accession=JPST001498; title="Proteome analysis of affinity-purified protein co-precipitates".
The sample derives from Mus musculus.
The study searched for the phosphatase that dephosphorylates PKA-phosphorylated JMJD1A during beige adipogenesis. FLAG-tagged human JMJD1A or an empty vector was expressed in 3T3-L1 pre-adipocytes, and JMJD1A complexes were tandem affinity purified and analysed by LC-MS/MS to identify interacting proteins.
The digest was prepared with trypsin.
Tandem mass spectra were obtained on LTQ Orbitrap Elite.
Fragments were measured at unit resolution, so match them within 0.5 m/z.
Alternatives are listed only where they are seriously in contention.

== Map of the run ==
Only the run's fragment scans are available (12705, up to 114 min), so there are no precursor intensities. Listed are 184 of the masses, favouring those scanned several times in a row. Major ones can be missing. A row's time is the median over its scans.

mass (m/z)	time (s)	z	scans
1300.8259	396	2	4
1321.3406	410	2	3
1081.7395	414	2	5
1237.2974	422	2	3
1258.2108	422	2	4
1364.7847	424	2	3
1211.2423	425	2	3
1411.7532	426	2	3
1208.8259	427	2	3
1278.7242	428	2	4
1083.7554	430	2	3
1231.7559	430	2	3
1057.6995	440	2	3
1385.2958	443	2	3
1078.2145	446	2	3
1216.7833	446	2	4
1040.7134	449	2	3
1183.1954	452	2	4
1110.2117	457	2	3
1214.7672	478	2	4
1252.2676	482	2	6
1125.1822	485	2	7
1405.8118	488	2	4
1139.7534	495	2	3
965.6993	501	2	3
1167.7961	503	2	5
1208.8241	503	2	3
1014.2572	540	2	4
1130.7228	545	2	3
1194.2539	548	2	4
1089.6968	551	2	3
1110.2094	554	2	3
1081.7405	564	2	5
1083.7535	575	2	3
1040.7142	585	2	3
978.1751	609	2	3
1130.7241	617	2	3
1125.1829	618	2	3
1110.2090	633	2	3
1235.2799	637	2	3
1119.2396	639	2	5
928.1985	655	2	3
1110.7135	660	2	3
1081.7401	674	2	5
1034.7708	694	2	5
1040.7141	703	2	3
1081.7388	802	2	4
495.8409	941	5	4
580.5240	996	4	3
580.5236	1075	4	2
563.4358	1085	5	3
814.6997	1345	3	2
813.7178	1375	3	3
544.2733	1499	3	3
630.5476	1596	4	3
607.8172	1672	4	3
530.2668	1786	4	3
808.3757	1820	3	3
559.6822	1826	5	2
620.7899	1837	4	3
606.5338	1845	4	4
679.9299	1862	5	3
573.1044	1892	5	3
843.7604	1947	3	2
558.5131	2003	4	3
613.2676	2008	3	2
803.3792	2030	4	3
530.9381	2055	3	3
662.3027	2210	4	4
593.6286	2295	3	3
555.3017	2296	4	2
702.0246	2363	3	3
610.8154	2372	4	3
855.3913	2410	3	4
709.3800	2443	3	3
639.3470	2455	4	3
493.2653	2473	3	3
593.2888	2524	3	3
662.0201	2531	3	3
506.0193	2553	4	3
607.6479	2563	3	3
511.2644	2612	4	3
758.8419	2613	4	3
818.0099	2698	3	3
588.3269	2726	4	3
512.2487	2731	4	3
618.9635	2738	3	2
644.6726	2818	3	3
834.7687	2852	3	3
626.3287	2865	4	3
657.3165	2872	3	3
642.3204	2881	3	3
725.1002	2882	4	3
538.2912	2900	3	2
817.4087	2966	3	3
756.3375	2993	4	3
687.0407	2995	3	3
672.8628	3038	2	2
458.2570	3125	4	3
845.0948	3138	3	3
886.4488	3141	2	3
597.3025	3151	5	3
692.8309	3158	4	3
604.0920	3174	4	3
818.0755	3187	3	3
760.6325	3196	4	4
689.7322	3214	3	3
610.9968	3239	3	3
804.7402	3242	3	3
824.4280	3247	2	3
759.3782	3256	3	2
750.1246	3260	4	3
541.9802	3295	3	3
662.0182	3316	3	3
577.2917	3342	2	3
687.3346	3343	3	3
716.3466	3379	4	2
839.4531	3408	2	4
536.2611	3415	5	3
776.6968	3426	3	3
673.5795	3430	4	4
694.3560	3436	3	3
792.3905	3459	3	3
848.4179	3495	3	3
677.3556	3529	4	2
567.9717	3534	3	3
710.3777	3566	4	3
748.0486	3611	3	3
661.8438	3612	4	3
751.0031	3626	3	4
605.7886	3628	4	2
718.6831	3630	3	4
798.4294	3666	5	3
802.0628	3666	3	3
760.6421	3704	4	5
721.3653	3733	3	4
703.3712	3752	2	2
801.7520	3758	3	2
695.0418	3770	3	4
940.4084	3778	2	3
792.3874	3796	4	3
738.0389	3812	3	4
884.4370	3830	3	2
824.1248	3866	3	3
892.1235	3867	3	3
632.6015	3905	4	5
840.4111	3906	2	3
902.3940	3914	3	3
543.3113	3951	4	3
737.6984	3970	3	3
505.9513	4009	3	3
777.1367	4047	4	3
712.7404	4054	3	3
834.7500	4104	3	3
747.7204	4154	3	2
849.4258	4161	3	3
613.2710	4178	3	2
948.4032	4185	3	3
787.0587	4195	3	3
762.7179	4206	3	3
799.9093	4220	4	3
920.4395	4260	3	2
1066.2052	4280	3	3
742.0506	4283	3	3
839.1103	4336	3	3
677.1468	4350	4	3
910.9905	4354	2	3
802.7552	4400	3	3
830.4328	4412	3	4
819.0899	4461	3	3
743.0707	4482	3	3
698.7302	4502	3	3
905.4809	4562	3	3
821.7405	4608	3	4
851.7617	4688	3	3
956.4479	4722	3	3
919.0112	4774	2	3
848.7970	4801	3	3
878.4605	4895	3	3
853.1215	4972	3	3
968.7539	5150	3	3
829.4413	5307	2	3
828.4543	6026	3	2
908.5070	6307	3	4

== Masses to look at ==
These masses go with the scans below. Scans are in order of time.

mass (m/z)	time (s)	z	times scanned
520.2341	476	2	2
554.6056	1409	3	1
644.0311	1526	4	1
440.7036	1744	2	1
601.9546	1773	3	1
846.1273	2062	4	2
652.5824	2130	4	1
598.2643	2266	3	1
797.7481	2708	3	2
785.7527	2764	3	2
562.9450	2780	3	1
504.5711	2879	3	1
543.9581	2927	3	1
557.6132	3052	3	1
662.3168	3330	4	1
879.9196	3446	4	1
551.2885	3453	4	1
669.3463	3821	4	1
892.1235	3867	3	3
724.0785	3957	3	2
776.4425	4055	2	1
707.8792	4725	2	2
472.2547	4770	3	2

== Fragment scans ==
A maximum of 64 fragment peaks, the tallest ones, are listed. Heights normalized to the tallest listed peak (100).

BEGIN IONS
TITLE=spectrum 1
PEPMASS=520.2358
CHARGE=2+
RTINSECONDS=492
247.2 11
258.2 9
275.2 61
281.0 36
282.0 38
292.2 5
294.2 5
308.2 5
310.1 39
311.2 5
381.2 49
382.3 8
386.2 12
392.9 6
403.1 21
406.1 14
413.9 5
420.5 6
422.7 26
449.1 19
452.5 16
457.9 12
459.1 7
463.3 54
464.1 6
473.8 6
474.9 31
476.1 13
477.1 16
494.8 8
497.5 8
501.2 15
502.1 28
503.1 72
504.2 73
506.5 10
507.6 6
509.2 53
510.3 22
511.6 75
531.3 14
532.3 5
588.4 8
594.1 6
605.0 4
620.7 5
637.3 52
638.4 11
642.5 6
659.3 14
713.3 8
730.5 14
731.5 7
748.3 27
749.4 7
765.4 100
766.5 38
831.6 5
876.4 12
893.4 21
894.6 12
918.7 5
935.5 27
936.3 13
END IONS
Labelled peaks:
| m/z | ion |
|---|---|
| 247.2 | a2 |
| 258.2 | b2-NH3 |
| 275.2 | b2 |
| 292.2 | y2-H2O |
| 310.1 | y2 |
| 381.2 | y3 |
| 382.3 | y3 iso1 |
| 386.2 | b3-NH3 |
| 403.1 | b3 |
| 463.3 | y8^2 |
| 509.2 | y5 |
| 510.3 | y5 iso1 |
| 511.6 | p-H2O^2 |
| 531.3 | b4 |
| 532.3 | b4 iso1 |
| 637.3 | y6 |
| 638.4 | y6 iso1 |
| 659.3 | b6 |
| 713.3 | b7-NH3 |
| 765.4 | y7 |
| 766.5 | y7 iso1 |
| 876.4 | b8-NH3 |
| 893.4 | b8 |
| 894.6 | b8 iso1 |
Putative IDs:
#1 NC(+57.02)QQGAAYK | firm, 99%

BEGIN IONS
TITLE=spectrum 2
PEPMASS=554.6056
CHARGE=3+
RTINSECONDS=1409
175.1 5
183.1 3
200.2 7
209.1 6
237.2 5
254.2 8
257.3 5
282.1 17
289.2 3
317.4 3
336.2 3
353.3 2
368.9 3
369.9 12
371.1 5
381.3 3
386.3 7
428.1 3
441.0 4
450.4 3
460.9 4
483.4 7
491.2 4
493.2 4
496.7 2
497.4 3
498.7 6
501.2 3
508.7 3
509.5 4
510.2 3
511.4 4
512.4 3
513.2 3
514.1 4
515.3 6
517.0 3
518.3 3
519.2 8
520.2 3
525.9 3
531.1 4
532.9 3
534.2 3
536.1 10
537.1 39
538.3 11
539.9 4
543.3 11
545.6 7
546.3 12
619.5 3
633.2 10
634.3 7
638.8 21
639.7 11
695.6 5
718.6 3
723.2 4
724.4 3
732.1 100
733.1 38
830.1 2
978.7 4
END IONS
Labelled peaks:
| m/z | ion |
|---|---|
| 175.1 | y1 |
| 200.2 | b2 |
| 289.2 | y2 |
| 386.3 | b3 |
| 515.3 | b9^2 |
| 536.1 | y4 |
| 633.2 | y5 |
| 638.8 | y11^2 |
| 732.1 | y12^2 |
Putative IDs:
#1 AKWGIKANC(+57.02)PC(+57.02)SNR | firm, 99%

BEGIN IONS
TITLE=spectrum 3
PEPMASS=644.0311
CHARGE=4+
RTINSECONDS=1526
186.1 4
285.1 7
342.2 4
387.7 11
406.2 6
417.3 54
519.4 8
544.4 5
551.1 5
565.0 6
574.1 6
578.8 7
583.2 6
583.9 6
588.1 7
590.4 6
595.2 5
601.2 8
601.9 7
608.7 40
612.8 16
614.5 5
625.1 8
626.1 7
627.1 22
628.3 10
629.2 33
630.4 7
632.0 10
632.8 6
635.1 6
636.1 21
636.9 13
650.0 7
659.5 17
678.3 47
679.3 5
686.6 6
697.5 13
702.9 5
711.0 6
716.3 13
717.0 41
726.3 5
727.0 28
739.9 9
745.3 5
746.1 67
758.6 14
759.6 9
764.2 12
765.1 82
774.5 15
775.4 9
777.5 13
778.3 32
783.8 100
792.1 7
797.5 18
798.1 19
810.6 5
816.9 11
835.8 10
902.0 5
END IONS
Labelled peaks: no assignments
Putative IDs: none found

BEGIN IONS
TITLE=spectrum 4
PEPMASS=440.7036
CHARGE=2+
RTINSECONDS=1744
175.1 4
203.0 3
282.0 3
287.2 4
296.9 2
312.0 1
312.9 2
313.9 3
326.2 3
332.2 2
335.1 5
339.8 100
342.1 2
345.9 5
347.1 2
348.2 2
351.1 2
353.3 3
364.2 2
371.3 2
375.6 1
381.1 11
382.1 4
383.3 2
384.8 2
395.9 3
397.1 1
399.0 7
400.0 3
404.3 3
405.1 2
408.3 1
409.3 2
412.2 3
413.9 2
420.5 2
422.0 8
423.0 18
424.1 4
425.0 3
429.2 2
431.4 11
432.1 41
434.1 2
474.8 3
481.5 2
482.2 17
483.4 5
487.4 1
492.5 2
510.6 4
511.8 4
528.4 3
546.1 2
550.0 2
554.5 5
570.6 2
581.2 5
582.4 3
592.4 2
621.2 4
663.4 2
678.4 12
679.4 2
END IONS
Labelled peaks:
| m/z | ion |
|---|---|
| 203.0 | b2 |
| 282.0 | b3-H2O |
| 335.1 | y2 |
| 339.8 | y5^2 |
| 381.1 | b4-H2O |
| 382.1 | b4-H2O iso1 |
| 399.0 | b4 |
| 432.1 | p-H2O^2 |
| 482.2 | y3 |
| 483.4 | y3 iso1 |
| 581.2 | y4 |
| 582.4 | y4 iso1 |
| 678.4 | y5 |
| 679.4 | y5 iso1 |
Putative IDs:
#1 DSPVFC(+57.02)R | firm, 99%

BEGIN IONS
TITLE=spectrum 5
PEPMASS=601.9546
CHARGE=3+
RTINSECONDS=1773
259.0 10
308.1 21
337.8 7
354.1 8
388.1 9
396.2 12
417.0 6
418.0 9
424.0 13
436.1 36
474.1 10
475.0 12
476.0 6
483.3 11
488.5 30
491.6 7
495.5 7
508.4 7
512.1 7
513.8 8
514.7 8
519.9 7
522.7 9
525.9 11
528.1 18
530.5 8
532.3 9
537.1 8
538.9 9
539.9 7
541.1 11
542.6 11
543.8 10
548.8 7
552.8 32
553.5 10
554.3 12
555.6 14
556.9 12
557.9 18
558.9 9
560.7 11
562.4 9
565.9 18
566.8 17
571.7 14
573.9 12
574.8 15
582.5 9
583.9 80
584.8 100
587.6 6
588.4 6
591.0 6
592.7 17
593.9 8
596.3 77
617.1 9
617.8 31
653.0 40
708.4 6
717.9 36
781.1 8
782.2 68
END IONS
Labelled peaks:
| m/z | ion |
|---|---|
| 337.8 | y6^2 |
| 354.1 | b3-NH3 |
| 424.0 | y8^2 |
| 488.5 | y9^2 |
| 552.8 | y10^2 |
| 565.9 | b10^2 |
| 596.3 | p-H2O^3 |
| 653.0 | y12^2 |
| 782.2 | y14^2 |
Putative IDs:
#1 QLEEAEEEATRANASR | good, 90%

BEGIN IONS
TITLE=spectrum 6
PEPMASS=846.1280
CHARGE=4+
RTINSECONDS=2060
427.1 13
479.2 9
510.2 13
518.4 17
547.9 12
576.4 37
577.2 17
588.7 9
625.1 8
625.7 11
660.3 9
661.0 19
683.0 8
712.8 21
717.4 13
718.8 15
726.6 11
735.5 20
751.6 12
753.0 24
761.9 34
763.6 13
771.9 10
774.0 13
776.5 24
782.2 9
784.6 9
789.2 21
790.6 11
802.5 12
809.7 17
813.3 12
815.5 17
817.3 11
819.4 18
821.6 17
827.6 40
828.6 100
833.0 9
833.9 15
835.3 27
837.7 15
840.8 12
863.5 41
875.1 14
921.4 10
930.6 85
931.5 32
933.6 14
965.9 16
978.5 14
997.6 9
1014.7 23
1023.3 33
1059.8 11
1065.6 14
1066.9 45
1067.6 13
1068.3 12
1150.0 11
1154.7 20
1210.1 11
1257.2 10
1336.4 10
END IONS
Labelled peaks: no assignments
Putative IDs: no reliable match

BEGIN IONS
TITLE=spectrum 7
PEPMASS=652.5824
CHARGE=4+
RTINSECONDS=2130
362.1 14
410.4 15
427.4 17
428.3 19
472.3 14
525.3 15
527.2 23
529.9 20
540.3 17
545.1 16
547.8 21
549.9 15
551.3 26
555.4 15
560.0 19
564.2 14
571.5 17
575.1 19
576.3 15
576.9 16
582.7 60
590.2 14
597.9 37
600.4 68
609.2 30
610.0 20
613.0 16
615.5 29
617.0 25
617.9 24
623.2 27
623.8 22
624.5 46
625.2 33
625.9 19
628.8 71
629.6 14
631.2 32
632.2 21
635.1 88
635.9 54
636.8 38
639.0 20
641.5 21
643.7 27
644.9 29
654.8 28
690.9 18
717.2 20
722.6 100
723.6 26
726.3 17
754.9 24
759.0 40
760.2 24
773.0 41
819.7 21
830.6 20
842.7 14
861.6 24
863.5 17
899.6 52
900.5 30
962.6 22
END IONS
Labelled peaks: no assignments
Putative IDs: no peptide assigned

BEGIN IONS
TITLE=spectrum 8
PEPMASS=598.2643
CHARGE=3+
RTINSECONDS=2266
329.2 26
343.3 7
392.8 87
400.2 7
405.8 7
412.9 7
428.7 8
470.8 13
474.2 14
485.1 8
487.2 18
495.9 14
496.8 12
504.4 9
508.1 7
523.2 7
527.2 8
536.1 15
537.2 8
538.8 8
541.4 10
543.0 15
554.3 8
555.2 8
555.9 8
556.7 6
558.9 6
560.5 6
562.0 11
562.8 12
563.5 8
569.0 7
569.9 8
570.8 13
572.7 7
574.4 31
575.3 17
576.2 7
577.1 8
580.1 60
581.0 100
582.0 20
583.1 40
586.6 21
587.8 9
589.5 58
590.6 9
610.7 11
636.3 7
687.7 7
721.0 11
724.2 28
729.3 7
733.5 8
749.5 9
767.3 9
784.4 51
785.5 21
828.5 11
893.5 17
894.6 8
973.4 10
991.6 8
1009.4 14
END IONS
Labelled peaks:
| m/z | ion |
|---|---|
| 329.2 | y3 |
| 392.8 | y8^2 |
| 474.2 | y9^2 |
| 487.2 | y5 or b6-H3PO4 |
| 574.4 | y6 |
| 610.7 | b12^2 |
| 784.4 | y8 |
| 785.5 | y8 iso1 |
| 1009.4 | b10 |
Putative IDs:
#1 SS(+79.97)SVGSSSSYPISSAGPR | speculative, 20%
#2 SSS(+79.97)VGSSSSYPISSAGPR | speculative, 20%
#3 SSSVGS(+79.97)SSSYPISSAGPR | speculative, 20%
#4 S(+79.97)SSVGSSSSYPISSAGPR | speculative, 15%

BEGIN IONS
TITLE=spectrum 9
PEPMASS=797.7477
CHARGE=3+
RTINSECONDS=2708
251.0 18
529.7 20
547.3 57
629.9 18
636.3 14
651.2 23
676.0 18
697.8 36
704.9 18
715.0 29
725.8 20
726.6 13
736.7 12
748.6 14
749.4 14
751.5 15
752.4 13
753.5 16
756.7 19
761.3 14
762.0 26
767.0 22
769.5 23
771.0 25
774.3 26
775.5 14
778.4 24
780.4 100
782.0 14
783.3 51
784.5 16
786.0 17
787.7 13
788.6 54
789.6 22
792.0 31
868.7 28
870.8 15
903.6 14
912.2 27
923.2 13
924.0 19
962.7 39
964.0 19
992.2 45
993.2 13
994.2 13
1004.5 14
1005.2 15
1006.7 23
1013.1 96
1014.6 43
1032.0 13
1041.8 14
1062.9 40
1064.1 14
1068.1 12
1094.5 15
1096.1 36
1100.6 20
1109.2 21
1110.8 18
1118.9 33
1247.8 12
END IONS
Labelled peaks:
| m/z | ion |
|---|---|
| 251.0 | b2 |
| 547.3 | y5 |
| 697.8 | y13^2 |
| 748.6 | y14^2 |
| 788.6 | b15^2 |
| 792.0 | p-H2O^3 |
| 923.2 | b17^2 |
| 1014.6 | y10-NH3 or b19^2 |
| 1109.2 | b21^2 |
Putative IDs:
#1 SYVTTSTRTYSLGSALRPSTSR | tentative, 50%

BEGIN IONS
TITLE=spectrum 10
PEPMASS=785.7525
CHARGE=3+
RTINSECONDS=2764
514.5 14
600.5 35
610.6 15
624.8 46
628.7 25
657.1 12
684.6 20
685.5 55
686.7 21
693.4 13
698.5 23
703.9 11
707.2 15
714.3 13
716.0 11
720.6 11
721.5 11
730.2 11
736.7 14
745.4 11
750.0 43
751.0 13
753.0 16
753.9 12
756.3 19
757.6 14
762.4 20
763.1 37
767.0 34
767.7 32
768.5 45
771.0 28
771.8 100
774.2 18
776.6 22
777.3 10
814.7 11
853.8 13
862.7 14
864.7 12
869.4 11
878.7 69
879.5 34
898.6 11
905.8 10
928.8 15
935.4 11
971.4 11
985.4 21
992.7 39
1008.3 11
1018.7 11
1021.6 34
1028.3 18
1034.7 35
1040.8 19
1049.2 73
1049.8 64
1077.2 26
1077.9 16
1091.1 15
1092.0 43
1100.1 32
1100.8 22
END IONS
Labelled peaks:
| m/z | ion |
|---|---|
| 600.5 | y5 |
| 628.7 | b10^2 |
| 657.1 | b11^2 |
| 685.5 | b12^2 |
| 771.0 | y14^2 |
| 878.7 | b16^2 |
| 898.6 | y8-NH3 |
| 935.4 | b17^2 |
| 1034.7 | b19^2 |
| 1100.8 | y11 |
Putative IDs:
#1 LQLETTERQRGGAEGELQALR | firm, 98%

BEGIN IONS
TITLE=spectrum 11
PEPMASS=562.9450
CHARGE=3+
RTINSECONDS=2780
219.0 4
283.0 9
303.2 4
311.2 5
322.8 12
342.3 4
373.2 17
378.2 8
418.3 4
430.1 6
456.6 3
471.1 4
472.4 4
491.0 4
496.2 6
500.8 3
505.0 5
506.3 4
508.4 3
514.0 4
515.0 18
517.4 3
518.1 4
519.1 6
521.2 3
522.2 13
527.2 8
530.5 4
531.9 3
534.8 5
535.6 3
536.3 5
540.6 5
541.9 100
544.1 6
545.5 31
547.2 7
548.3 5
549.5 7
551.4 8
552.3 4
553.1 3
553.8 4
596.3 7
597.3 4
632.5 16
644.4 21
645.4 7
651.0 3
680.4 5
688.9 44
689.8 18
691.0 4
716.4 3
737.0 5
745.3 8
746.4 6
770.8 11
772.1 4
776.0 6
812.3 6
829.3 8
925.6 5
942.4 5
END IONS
Labelled peaks:
| m/z | ion |
|---|---|
| 283.0 | a2 |
| 303.2 | y2 |
| 322.8 | y5^2 |
| 373.2 | y6^2 |
| 418.3 | y3 |
| 496.2 | b4 |
| 515.0 | y9^2 |
| 522.2 | b9^2 |
| 547.2 | y4 |
| 596.3 | y10^2 |
| 644.4 | y5 |
| 645.4 | y5 iso1 |
| 688.9 | y12^2 |
| 745.3 | y6 |
| 770.8 | b13^2 or y13^2 |
| 829.3 | b7 |
| 942.4 | b8 |
Putative IDs:
#1 M(+15.99)YNAYGLITPEDRK | firm, 99%

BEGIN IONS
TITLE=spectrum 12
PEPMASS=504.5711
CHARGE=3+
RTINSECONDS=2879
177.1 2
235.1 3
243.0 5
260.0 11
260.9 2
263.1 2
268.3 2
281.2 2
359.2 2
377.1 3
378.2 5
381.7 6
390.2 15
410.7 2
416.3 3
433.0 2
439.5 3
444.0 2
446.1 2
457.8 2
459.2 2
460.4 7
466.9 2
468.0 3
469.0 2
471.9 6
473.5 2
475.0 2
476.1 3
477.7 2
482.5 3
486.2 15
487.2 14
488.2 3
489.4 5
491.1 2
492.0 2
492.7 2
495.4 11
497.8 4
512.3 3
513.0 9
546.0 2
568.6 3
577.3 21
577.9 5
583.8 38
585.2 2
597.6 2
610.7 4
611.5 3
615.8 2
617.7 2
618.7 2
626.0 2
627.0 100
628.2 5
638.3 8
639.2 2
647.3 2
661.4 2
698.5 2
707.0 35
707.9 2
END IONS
Labelled peaks:
| m/z | ion |
|---|---|
| 260.0 | b2 |
| 381.7 | y6^2 |
| 513.0 | y8^2 |
| 577.3 | y9^2 |
| 627.0 | y10^2 |
| 707.0 | y11^2 |
Putative IDs:
#1 VC(+57.02)VEFDGESWRK | firm, 99%

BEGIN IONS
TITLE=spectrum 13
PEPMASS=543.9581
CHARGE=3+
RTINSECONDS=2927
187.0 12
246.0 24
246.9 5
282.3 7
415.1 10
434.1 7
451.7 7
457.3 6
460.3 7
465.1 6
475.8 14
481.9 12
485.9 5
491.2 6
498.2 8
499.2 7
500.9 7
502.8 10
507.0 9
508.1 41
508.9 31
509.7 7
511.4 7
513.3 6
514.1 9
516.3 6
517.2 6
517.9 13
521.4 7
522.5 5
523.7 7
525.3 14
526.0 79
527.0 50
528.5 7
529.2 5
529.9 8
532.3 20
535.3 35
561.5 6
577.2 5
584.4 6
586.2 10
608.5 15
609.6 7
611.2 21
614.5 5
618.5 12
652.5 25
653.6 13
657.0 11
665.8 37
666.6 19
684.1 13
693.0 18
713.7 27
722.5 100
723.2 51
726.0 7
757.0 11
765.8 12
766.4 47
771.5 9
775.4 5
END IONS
Labelled peaks:
| m/z | ion |
|---|---|
| 187.0 | b2 |
| 246.0 | y2 |
| 415.1 | b4 |
| 451.7 | y8^2 |
| 460.3 | y4 |
| 507.0 | b9^2 |
| 508.1 | y9^2 |
| 535.3 | b10^2 |
| 561.5 | y5 |
| 586.2 | b11^2 |
| 608.5 | y11^2 |
| 618.5 | y6 |
| 657.0 | y12-H2O^2 |
| 665.8 | y12^2 |
| 684.1 | b13-H2O^2 |
| 693.0 | b13^2 |
| 722.5 | y13^2 |
| 765.8 | y14^2 |
Putative IDs:
#1 VSLDEALQRGTVDAR | firm, 99%

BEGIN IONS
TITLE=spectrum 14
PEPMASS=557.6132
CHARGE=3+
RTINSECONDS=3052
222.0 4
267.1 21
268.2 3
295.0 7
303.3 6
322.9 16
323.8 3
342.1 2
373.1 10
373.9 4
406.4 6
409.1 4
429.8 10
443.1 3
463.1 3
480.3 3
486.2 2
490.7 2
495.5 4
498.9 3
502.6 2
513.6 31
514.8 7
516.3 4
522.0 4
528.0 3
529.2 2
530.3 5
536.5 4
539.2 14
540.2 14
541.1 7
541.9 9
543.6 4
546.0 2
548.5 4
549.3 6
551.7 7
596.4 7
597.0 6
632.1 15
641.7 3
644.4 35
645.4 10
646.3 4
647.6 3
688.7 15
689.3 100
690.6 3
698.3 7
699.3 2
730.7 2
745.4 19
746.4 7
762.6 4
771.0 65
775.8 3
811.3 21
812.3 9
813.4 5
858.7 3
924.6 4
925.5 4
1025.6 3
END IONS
Relative to scan 11, this peptide measures about 16.00 Da lighter. Shared peaks include that scan's y2, y5, y5^2, y6, y6^2, y10^2 and y12^2. Shifted by that mass: scan 11's b4 to 480.3.
Labelled peaks:
| m/z | ion |
|---|---|
| 267.1 | a2 |
| 295.0 | b2 |
| 303.3 | y2 |
| 322.9 | y5^2 |
| 373.1 | y6^2 |
| 409.1 | b3 |
| 429.8 | y7^2 |
| 480.3 | b4 |
| 596.4 | y10^2 |
| 632.1 | y11^2 |
| 644.4 | y5 |
| 645.4 | y5 iso1 |
| 689.3 | y12^2 |
| 745.4 | y6 |
| 746.4 | y6 iso1 |
Putative IDs:
#1 MYNAYGLITPEDRK | firm, 99%

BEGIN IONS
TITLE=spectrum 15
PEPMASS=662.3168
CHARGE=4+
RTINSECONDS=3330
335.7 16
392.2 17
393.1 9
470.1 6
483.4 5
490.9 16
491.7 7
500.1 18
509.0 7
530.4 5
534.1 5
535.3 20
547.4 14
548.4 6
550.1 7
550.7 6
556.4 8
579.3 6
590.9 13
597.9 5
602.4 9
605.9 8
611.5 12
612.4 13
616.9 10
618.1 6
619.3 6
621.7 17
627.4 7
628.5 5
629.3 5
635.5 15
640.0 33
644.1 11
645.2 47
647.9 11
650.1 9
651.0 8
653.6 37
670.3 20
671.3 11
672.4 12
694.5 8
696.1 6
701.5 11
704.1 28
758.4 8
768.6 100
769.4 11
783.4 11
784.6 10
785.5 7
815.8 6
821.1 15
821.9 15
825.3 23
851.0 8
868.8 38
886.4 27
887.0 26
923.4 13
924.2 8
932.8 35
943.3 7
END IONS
Labelled peaks:
| m/z | ion |
|---|---|
| 335.7 | b5^2 |
| 392.2 | b6^2 |
| 556.4 | b9^2 |
| 611.5 | y9^2 |
| 619.3 | y4 |
| 640.0 | y10^2 |
| 670.3 | b5 |
| 671.3 | b5 iso1 |
| 704.1 | y11^2 |
| 768.6 | y12^2 |
| 783.4 | b6 |
| 868.8 | y14^2 |
| 932.8 | y15^2 |
Putative IDs:
#1 HYQQLLQSLEQGEQEESRC(+57.02)QR | good, 90%

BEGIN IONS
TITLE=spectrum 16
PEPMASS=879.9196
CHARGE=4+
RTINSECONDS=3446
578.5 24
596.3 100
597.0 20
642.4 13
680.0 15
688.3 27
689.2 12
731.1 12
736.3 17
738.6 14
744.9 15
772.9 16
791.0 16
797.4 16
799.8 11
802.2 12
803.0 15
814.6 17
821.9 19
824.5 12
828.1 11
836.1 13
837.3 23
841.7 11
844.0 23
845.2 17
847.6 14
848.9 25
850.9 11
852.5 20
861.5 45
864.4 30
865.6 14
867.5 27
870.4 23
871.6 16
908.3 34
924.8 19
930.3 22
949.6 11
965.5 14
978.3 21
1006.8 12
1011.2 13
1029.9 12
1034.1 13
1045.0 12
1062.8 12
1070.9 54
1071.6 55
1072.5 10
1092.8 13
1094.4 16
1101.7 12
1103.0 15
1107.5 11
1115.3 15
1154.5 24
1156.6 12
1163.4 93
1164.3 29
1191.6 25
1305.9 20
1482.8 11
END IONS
Labelled peaks:
| m/z | ion |
|---|---|
| 596.3 | y11^2 |
| 642.4 | b6 |
| 736.3 | y6 |
| 908.3 | y8 |
| 949.6 | b17^2 |
| 1006.8 | b18^2 |
| 1070.9 | b19^2 |
| 1094.4 | y10 |
| 1101.7 | y20^2 |
| 1163.4 | b21^2 |
| 1191.6 | y11 |
Putative IDs:
#1 ADDKVLPGQQYVYVLHANEPSPGEGDSNC(+57.02)VTR selected as M+1 | good, 85%

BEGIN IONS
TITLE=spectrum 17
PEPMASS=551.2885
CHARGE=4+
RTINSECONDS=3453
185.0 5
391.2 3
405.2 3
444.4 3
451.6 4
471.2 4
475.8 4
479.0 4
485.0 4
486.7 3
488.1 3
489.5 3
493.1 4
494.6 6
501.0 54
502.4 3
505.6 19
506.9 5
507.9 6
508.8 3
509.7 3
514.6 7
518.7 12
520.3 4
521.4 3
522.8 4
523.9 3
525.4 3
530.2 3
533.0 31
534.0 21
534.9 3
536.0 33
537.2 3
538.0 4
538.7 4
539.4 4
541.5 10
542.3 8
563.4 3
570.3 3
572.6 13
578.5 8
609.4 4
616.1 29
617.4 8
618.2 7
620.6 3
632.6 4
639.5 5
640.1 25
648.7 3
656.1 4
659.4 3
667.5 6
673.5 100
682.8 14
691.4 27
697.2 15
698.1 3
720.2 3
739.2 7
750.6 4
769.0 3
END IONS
Labelled peaks: no assignments
Putative IDs: none found

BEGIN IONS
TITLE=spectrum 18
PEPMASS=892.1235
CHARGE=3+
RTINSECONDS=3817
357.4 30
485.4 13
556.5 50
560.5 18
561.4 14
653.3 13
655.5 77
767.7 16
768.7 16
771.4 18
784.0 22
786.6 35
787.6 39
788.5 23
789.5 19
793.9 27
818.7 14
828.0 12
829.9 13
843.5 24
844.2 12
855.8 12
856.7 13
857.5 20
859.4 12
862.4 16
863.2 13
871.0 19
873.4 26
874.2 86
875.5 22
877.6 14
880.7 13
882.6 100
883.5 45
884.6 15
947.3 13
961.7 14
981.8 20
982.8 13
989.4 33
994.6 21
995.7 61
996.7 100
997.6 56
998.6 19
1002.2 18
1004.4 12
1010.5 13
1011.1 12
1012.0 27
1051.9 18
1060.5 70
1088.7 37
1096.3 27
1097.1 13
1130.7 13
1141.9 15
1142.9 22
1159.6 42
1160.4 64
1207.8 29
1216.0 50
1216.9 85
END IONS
Labelled peaks:
| m/z | ion |
|---|---|
| 357.4 | y3 |
| 485.4 | y4 |
| 556.5 | y5 |
| 655.5 | y6 |
| 767.7 | b14^2 |
| 768.7 | y7 |
| 771.4 | b7 |
| 793.9 | y14^2 |
| 843.5 | y15^2 |
| 882.6 | y8 |
| 883.5 | y8 iso1 |
| 981.8 | y9 |
| 982.8 | y9 iso1 |
| 989.4 | b9 |
| 1010.5 | b18^2 |
| 1060.5 | b19^2 |
| 1088.7 | b10 |
| 1141.9 | y10 |
| 1159.6 | b21^2 |
| 1216.0 | b22^2 |
Putative IDs:
#1 KLQQSGEAFVQDDSC(+57.02)VNIVAQLPK | firm, 99%

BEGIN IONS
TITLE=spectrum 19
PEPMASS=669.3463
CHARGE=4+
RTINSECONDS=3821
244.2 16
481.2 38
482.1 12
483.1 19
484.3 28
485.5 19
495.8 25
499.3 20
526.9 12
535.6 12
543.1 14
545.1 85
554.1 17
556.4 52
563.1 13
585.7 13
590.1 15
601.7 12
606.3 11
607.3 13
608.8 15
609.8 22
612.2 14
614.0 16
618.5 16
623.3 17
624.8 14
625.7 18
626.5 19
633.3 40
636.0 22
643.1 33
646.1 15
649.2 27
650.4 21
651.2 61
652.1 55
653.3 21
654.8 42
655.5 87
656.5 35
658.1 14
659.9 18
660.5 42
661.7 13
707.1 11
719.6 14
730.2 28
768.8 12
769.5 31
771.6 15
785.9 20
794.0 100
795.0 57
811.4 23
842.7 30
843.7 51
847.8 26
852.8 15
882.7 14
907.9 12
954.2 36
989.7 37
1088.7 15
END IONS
The same neutral mass as scan 18, at another charge and at about the same time. The peaks in common include that scan's b9, b10, y5, y6, y7, y8, y14^2 and y15^2.
Labelled peaks:
| m/z | ion |
|---|---|
| 244.2 | y2 |
| 545.1 | b10^2 |
| 556.4 | y5 |
| 608.8 | b11^2 |
| 655.5 | y6 |
| 656.5 | y6 iso1 |
| 730.2 | y13^2 |
| 768.8 | y7 |
| 771.6 | b7 |
| 794.0 | y14^2 |
| 842.7 | b8 |
| 843.7 | y15^2 |
| 847.8 | b15^2 |
| 882.7 | y8 |
| 954.2 | b17^2 |
| 989.7 | b9 |
| 1088.7 | b10 |
Putative IDs:
#1 KLQQSGEAFVQDDSC(+57.02)VNIVAQLPK | firm, 99%

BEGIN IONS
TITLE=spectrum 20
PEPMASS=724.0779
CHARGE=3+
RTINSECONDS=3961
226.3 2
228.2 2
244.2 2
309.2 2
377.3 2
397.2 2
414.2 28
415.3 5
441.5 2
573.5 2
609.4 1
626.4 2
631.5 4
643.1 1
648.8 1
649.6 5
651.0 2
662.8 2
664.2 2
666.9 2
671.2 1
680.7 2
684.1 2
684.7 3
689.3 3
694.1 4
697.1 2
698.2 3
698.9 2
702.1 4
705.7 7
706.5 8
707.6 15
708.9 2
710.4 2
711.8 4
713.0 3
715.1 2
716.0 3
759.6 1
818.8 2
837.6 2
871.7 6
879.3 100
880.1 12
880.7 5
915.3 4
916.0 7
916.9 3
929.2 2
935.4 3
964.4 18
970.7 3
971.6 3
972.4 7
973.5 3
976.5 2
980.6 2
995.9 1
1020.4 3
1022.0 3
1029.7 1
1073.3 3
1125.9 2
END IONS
Labelled peaks:
| m/z | ion |
|---|---|
| 226.3 | y2-H2O |
| 414.2 | y4 |
| 415.3 | y4 iso1 |
| 702.1 | y12^2 |
| 879.3 | b15^2 |
| 964.4 | b17^2 |
Putative IDs:
#1 LNLASRLPNYFVRPDLGPK | firm, 99%

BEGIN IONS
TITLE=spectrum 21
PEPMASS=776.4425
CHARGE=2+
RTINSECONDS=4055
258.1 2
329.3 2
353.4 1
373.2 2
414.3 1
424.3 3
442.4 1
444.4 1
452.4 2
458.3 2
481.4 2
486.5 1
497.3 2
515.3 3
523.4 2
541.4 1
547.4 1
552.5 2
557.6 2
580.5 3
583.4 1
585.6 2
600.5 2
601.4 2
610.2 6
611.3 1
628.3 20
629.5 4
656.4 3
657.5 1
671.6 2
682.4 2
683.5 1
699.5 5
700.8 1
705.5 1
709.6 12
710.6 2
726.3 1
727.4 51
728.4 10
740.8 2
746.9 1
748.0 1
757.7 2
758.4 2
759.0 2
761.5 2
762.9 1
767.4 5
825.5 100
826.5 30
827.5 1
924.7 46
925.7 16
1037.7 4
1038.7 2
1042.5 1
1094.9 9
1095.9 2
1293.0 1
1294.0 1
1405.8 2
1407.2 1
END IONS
Labelled peaks:
| m/z | ion |
|---|---|
| 497.3 | y10^2 |
| 628.3 | a5 |
| 656.4 | b5 |
| 657.5 | b5 iso1 |
| 671.6 | y6 |
| 699.5 | a6 |
| 709.6 | b6-H2O |
| 710.6 | b6-H2O iso1 |
| 727.4 | b6 |
| 767.4 | p-H2O^2 |
| 825.5 | y8 |
| 826.5 | y8 iso1 |
Putative IDs:
#1 LC(+57.02)ERPAPGARALLK | good, 90%

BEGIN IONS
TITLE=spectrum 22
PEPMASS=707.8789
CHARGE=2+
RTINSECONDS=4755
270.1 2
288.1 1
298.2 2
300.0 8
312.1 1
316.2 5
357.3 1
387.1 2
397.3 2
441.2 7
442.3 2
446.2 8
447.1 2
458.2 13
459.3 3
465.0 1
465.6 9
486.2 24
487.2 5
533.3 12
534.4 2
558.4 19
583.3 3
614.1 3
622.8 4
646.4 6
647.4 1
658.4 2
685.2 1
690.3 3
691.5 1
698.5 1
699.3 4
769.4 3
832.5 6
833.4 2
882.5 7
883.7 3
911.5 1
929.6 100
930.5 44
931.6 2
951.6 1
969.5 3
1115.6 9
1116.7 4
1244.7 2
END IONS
Labelled peaks:
| m/z | ion |
|---|---|
| 300.0 | b3 |
| 446.2 | y4 |
| 447.1 | y4 iso1 |
| 458.2 | a4 |
| 465.6 | y8^2 |
| 486.2 | b4 |
| 487.2 | b4 iso1 |
| 533.3 | y5 |
| 534.4 | y5 iso1 |
| 558.4 | y9^2 |
| 583.3 | b5 |
| 622.8 | y10^2 |
| 646.4 | y6 |
| 647.4 | y6 iso1 |
| 658.4 | y11^2 |
| 769.4 | b6 |
| 832.5 | y7 |
| 833.4 | y7 iso1 |
| 882.5 | b7 |
| 883.7 | b7 iso1 |
| 911.5 | y8-H2O |
| 929.6 | y8 |
| 930.5 | y8 iso1 |
| 969.5 | b8 |
| 1115.6 | y9 |
| 1116.7 | y9 iso1 |
| 1244.7 | y10 |
Putative IDs:
#1 VAEWPWLSGTIR | firm, 99%

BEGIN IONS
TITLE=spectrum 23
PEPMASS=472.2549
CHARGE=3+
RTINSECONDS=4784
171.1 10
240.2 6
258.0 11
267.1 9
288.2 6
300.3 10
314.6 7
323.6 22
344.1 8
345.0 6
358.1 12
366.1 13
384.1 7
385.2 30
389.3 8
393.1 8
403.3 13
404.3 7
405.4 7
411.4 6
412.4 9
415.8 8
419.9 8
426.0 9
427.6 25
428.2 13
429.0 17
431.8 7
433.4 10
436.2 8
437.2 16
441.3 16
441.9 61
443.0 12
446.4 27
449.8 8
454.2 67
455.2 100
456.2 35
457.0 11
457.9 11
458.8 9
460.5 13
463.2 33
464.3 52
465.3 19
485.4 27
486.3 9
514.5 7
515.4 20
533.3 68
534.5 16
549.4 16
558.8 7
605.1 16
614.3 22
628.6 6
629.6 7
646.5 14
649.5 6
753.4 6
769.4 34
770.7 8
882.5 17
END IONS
Same neutral mass as scan 22, at another charge and at about the same time. Shared peaks include scan 22's b3, b6, b7, y4, y5 and y6.
Labelled peaks:
| m/z | ion |
|---|---|
| 171.1 | b2 |
| 288.2 | y2 |
| 300.3 | b3 |
| 385.2 | b6^2 |
| 389.3 | y3 |
| 441.9 | b7^2 |
| 446.4 | y4 |
| 485.4 | b8^2 |
| 515.4 | y5-H2O |
| 533.3 | y5 |
| 534.5 | y5 iso1 |
| 646.5 | y6 |
| 649.5 | y11-H2O^2 |
| 769.4 | b6 |
| 882.5 | b7 |
Putative IDs:
#1 VAEWPWLSGTIR | firm, 99%

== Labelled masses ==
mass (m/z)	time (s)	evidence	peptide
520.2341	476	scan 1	NC(+57.02)QQGAAYK
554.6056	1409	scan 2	AKWGIKANC(+57.02)PC(+57.02)SNR
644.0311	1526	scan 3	unknown
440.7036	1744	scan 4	DSPVFC(+57.02)R
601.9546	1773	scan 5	QLEEAEEEATRANASR
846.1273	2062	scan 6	unknown
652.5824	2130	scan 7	unknown
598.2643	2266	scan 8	SS(+79.97)SVGSSSSYPISSAGPR (only a guess)
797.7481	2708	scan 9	SYVTTSTRTYSLGSALRPSTSR (only a guess)
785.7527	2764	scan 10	LQLETTERQRGGAEGELQALR
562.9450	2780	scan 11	M(+15.99)YNAYGLITPEDRK
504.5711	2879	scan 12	VC(+57.02)VEFDGESWRK
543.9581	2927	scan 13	VSLDEALQRGTVDAR
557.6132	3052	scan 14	MYNAYGLITPEDRK
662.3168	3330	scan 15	HYQQLLQSLEQGEQEESRC(+57.02)QR
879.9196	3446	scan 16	ADDKVLPGQQYVYVLHANEPSPGEGDSNC(+57.02)VTR selected as M+1
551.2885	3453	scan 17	unknown
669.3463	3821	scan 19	KLQQSGEAFVQDDSC(+57.02)VNIVAQLPK
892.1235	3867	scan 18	KLQQSGEAFVQDDSC(+57.02)VNIVAQLPK
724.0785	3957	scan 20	LNLASRLPNYFVRPDLGPK
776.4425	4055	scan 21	LC(+57.02)ERPAPGARALLK
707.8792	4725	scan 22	VAEWPWLSGTIR
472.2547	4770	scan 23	VAEWPWLSGTIR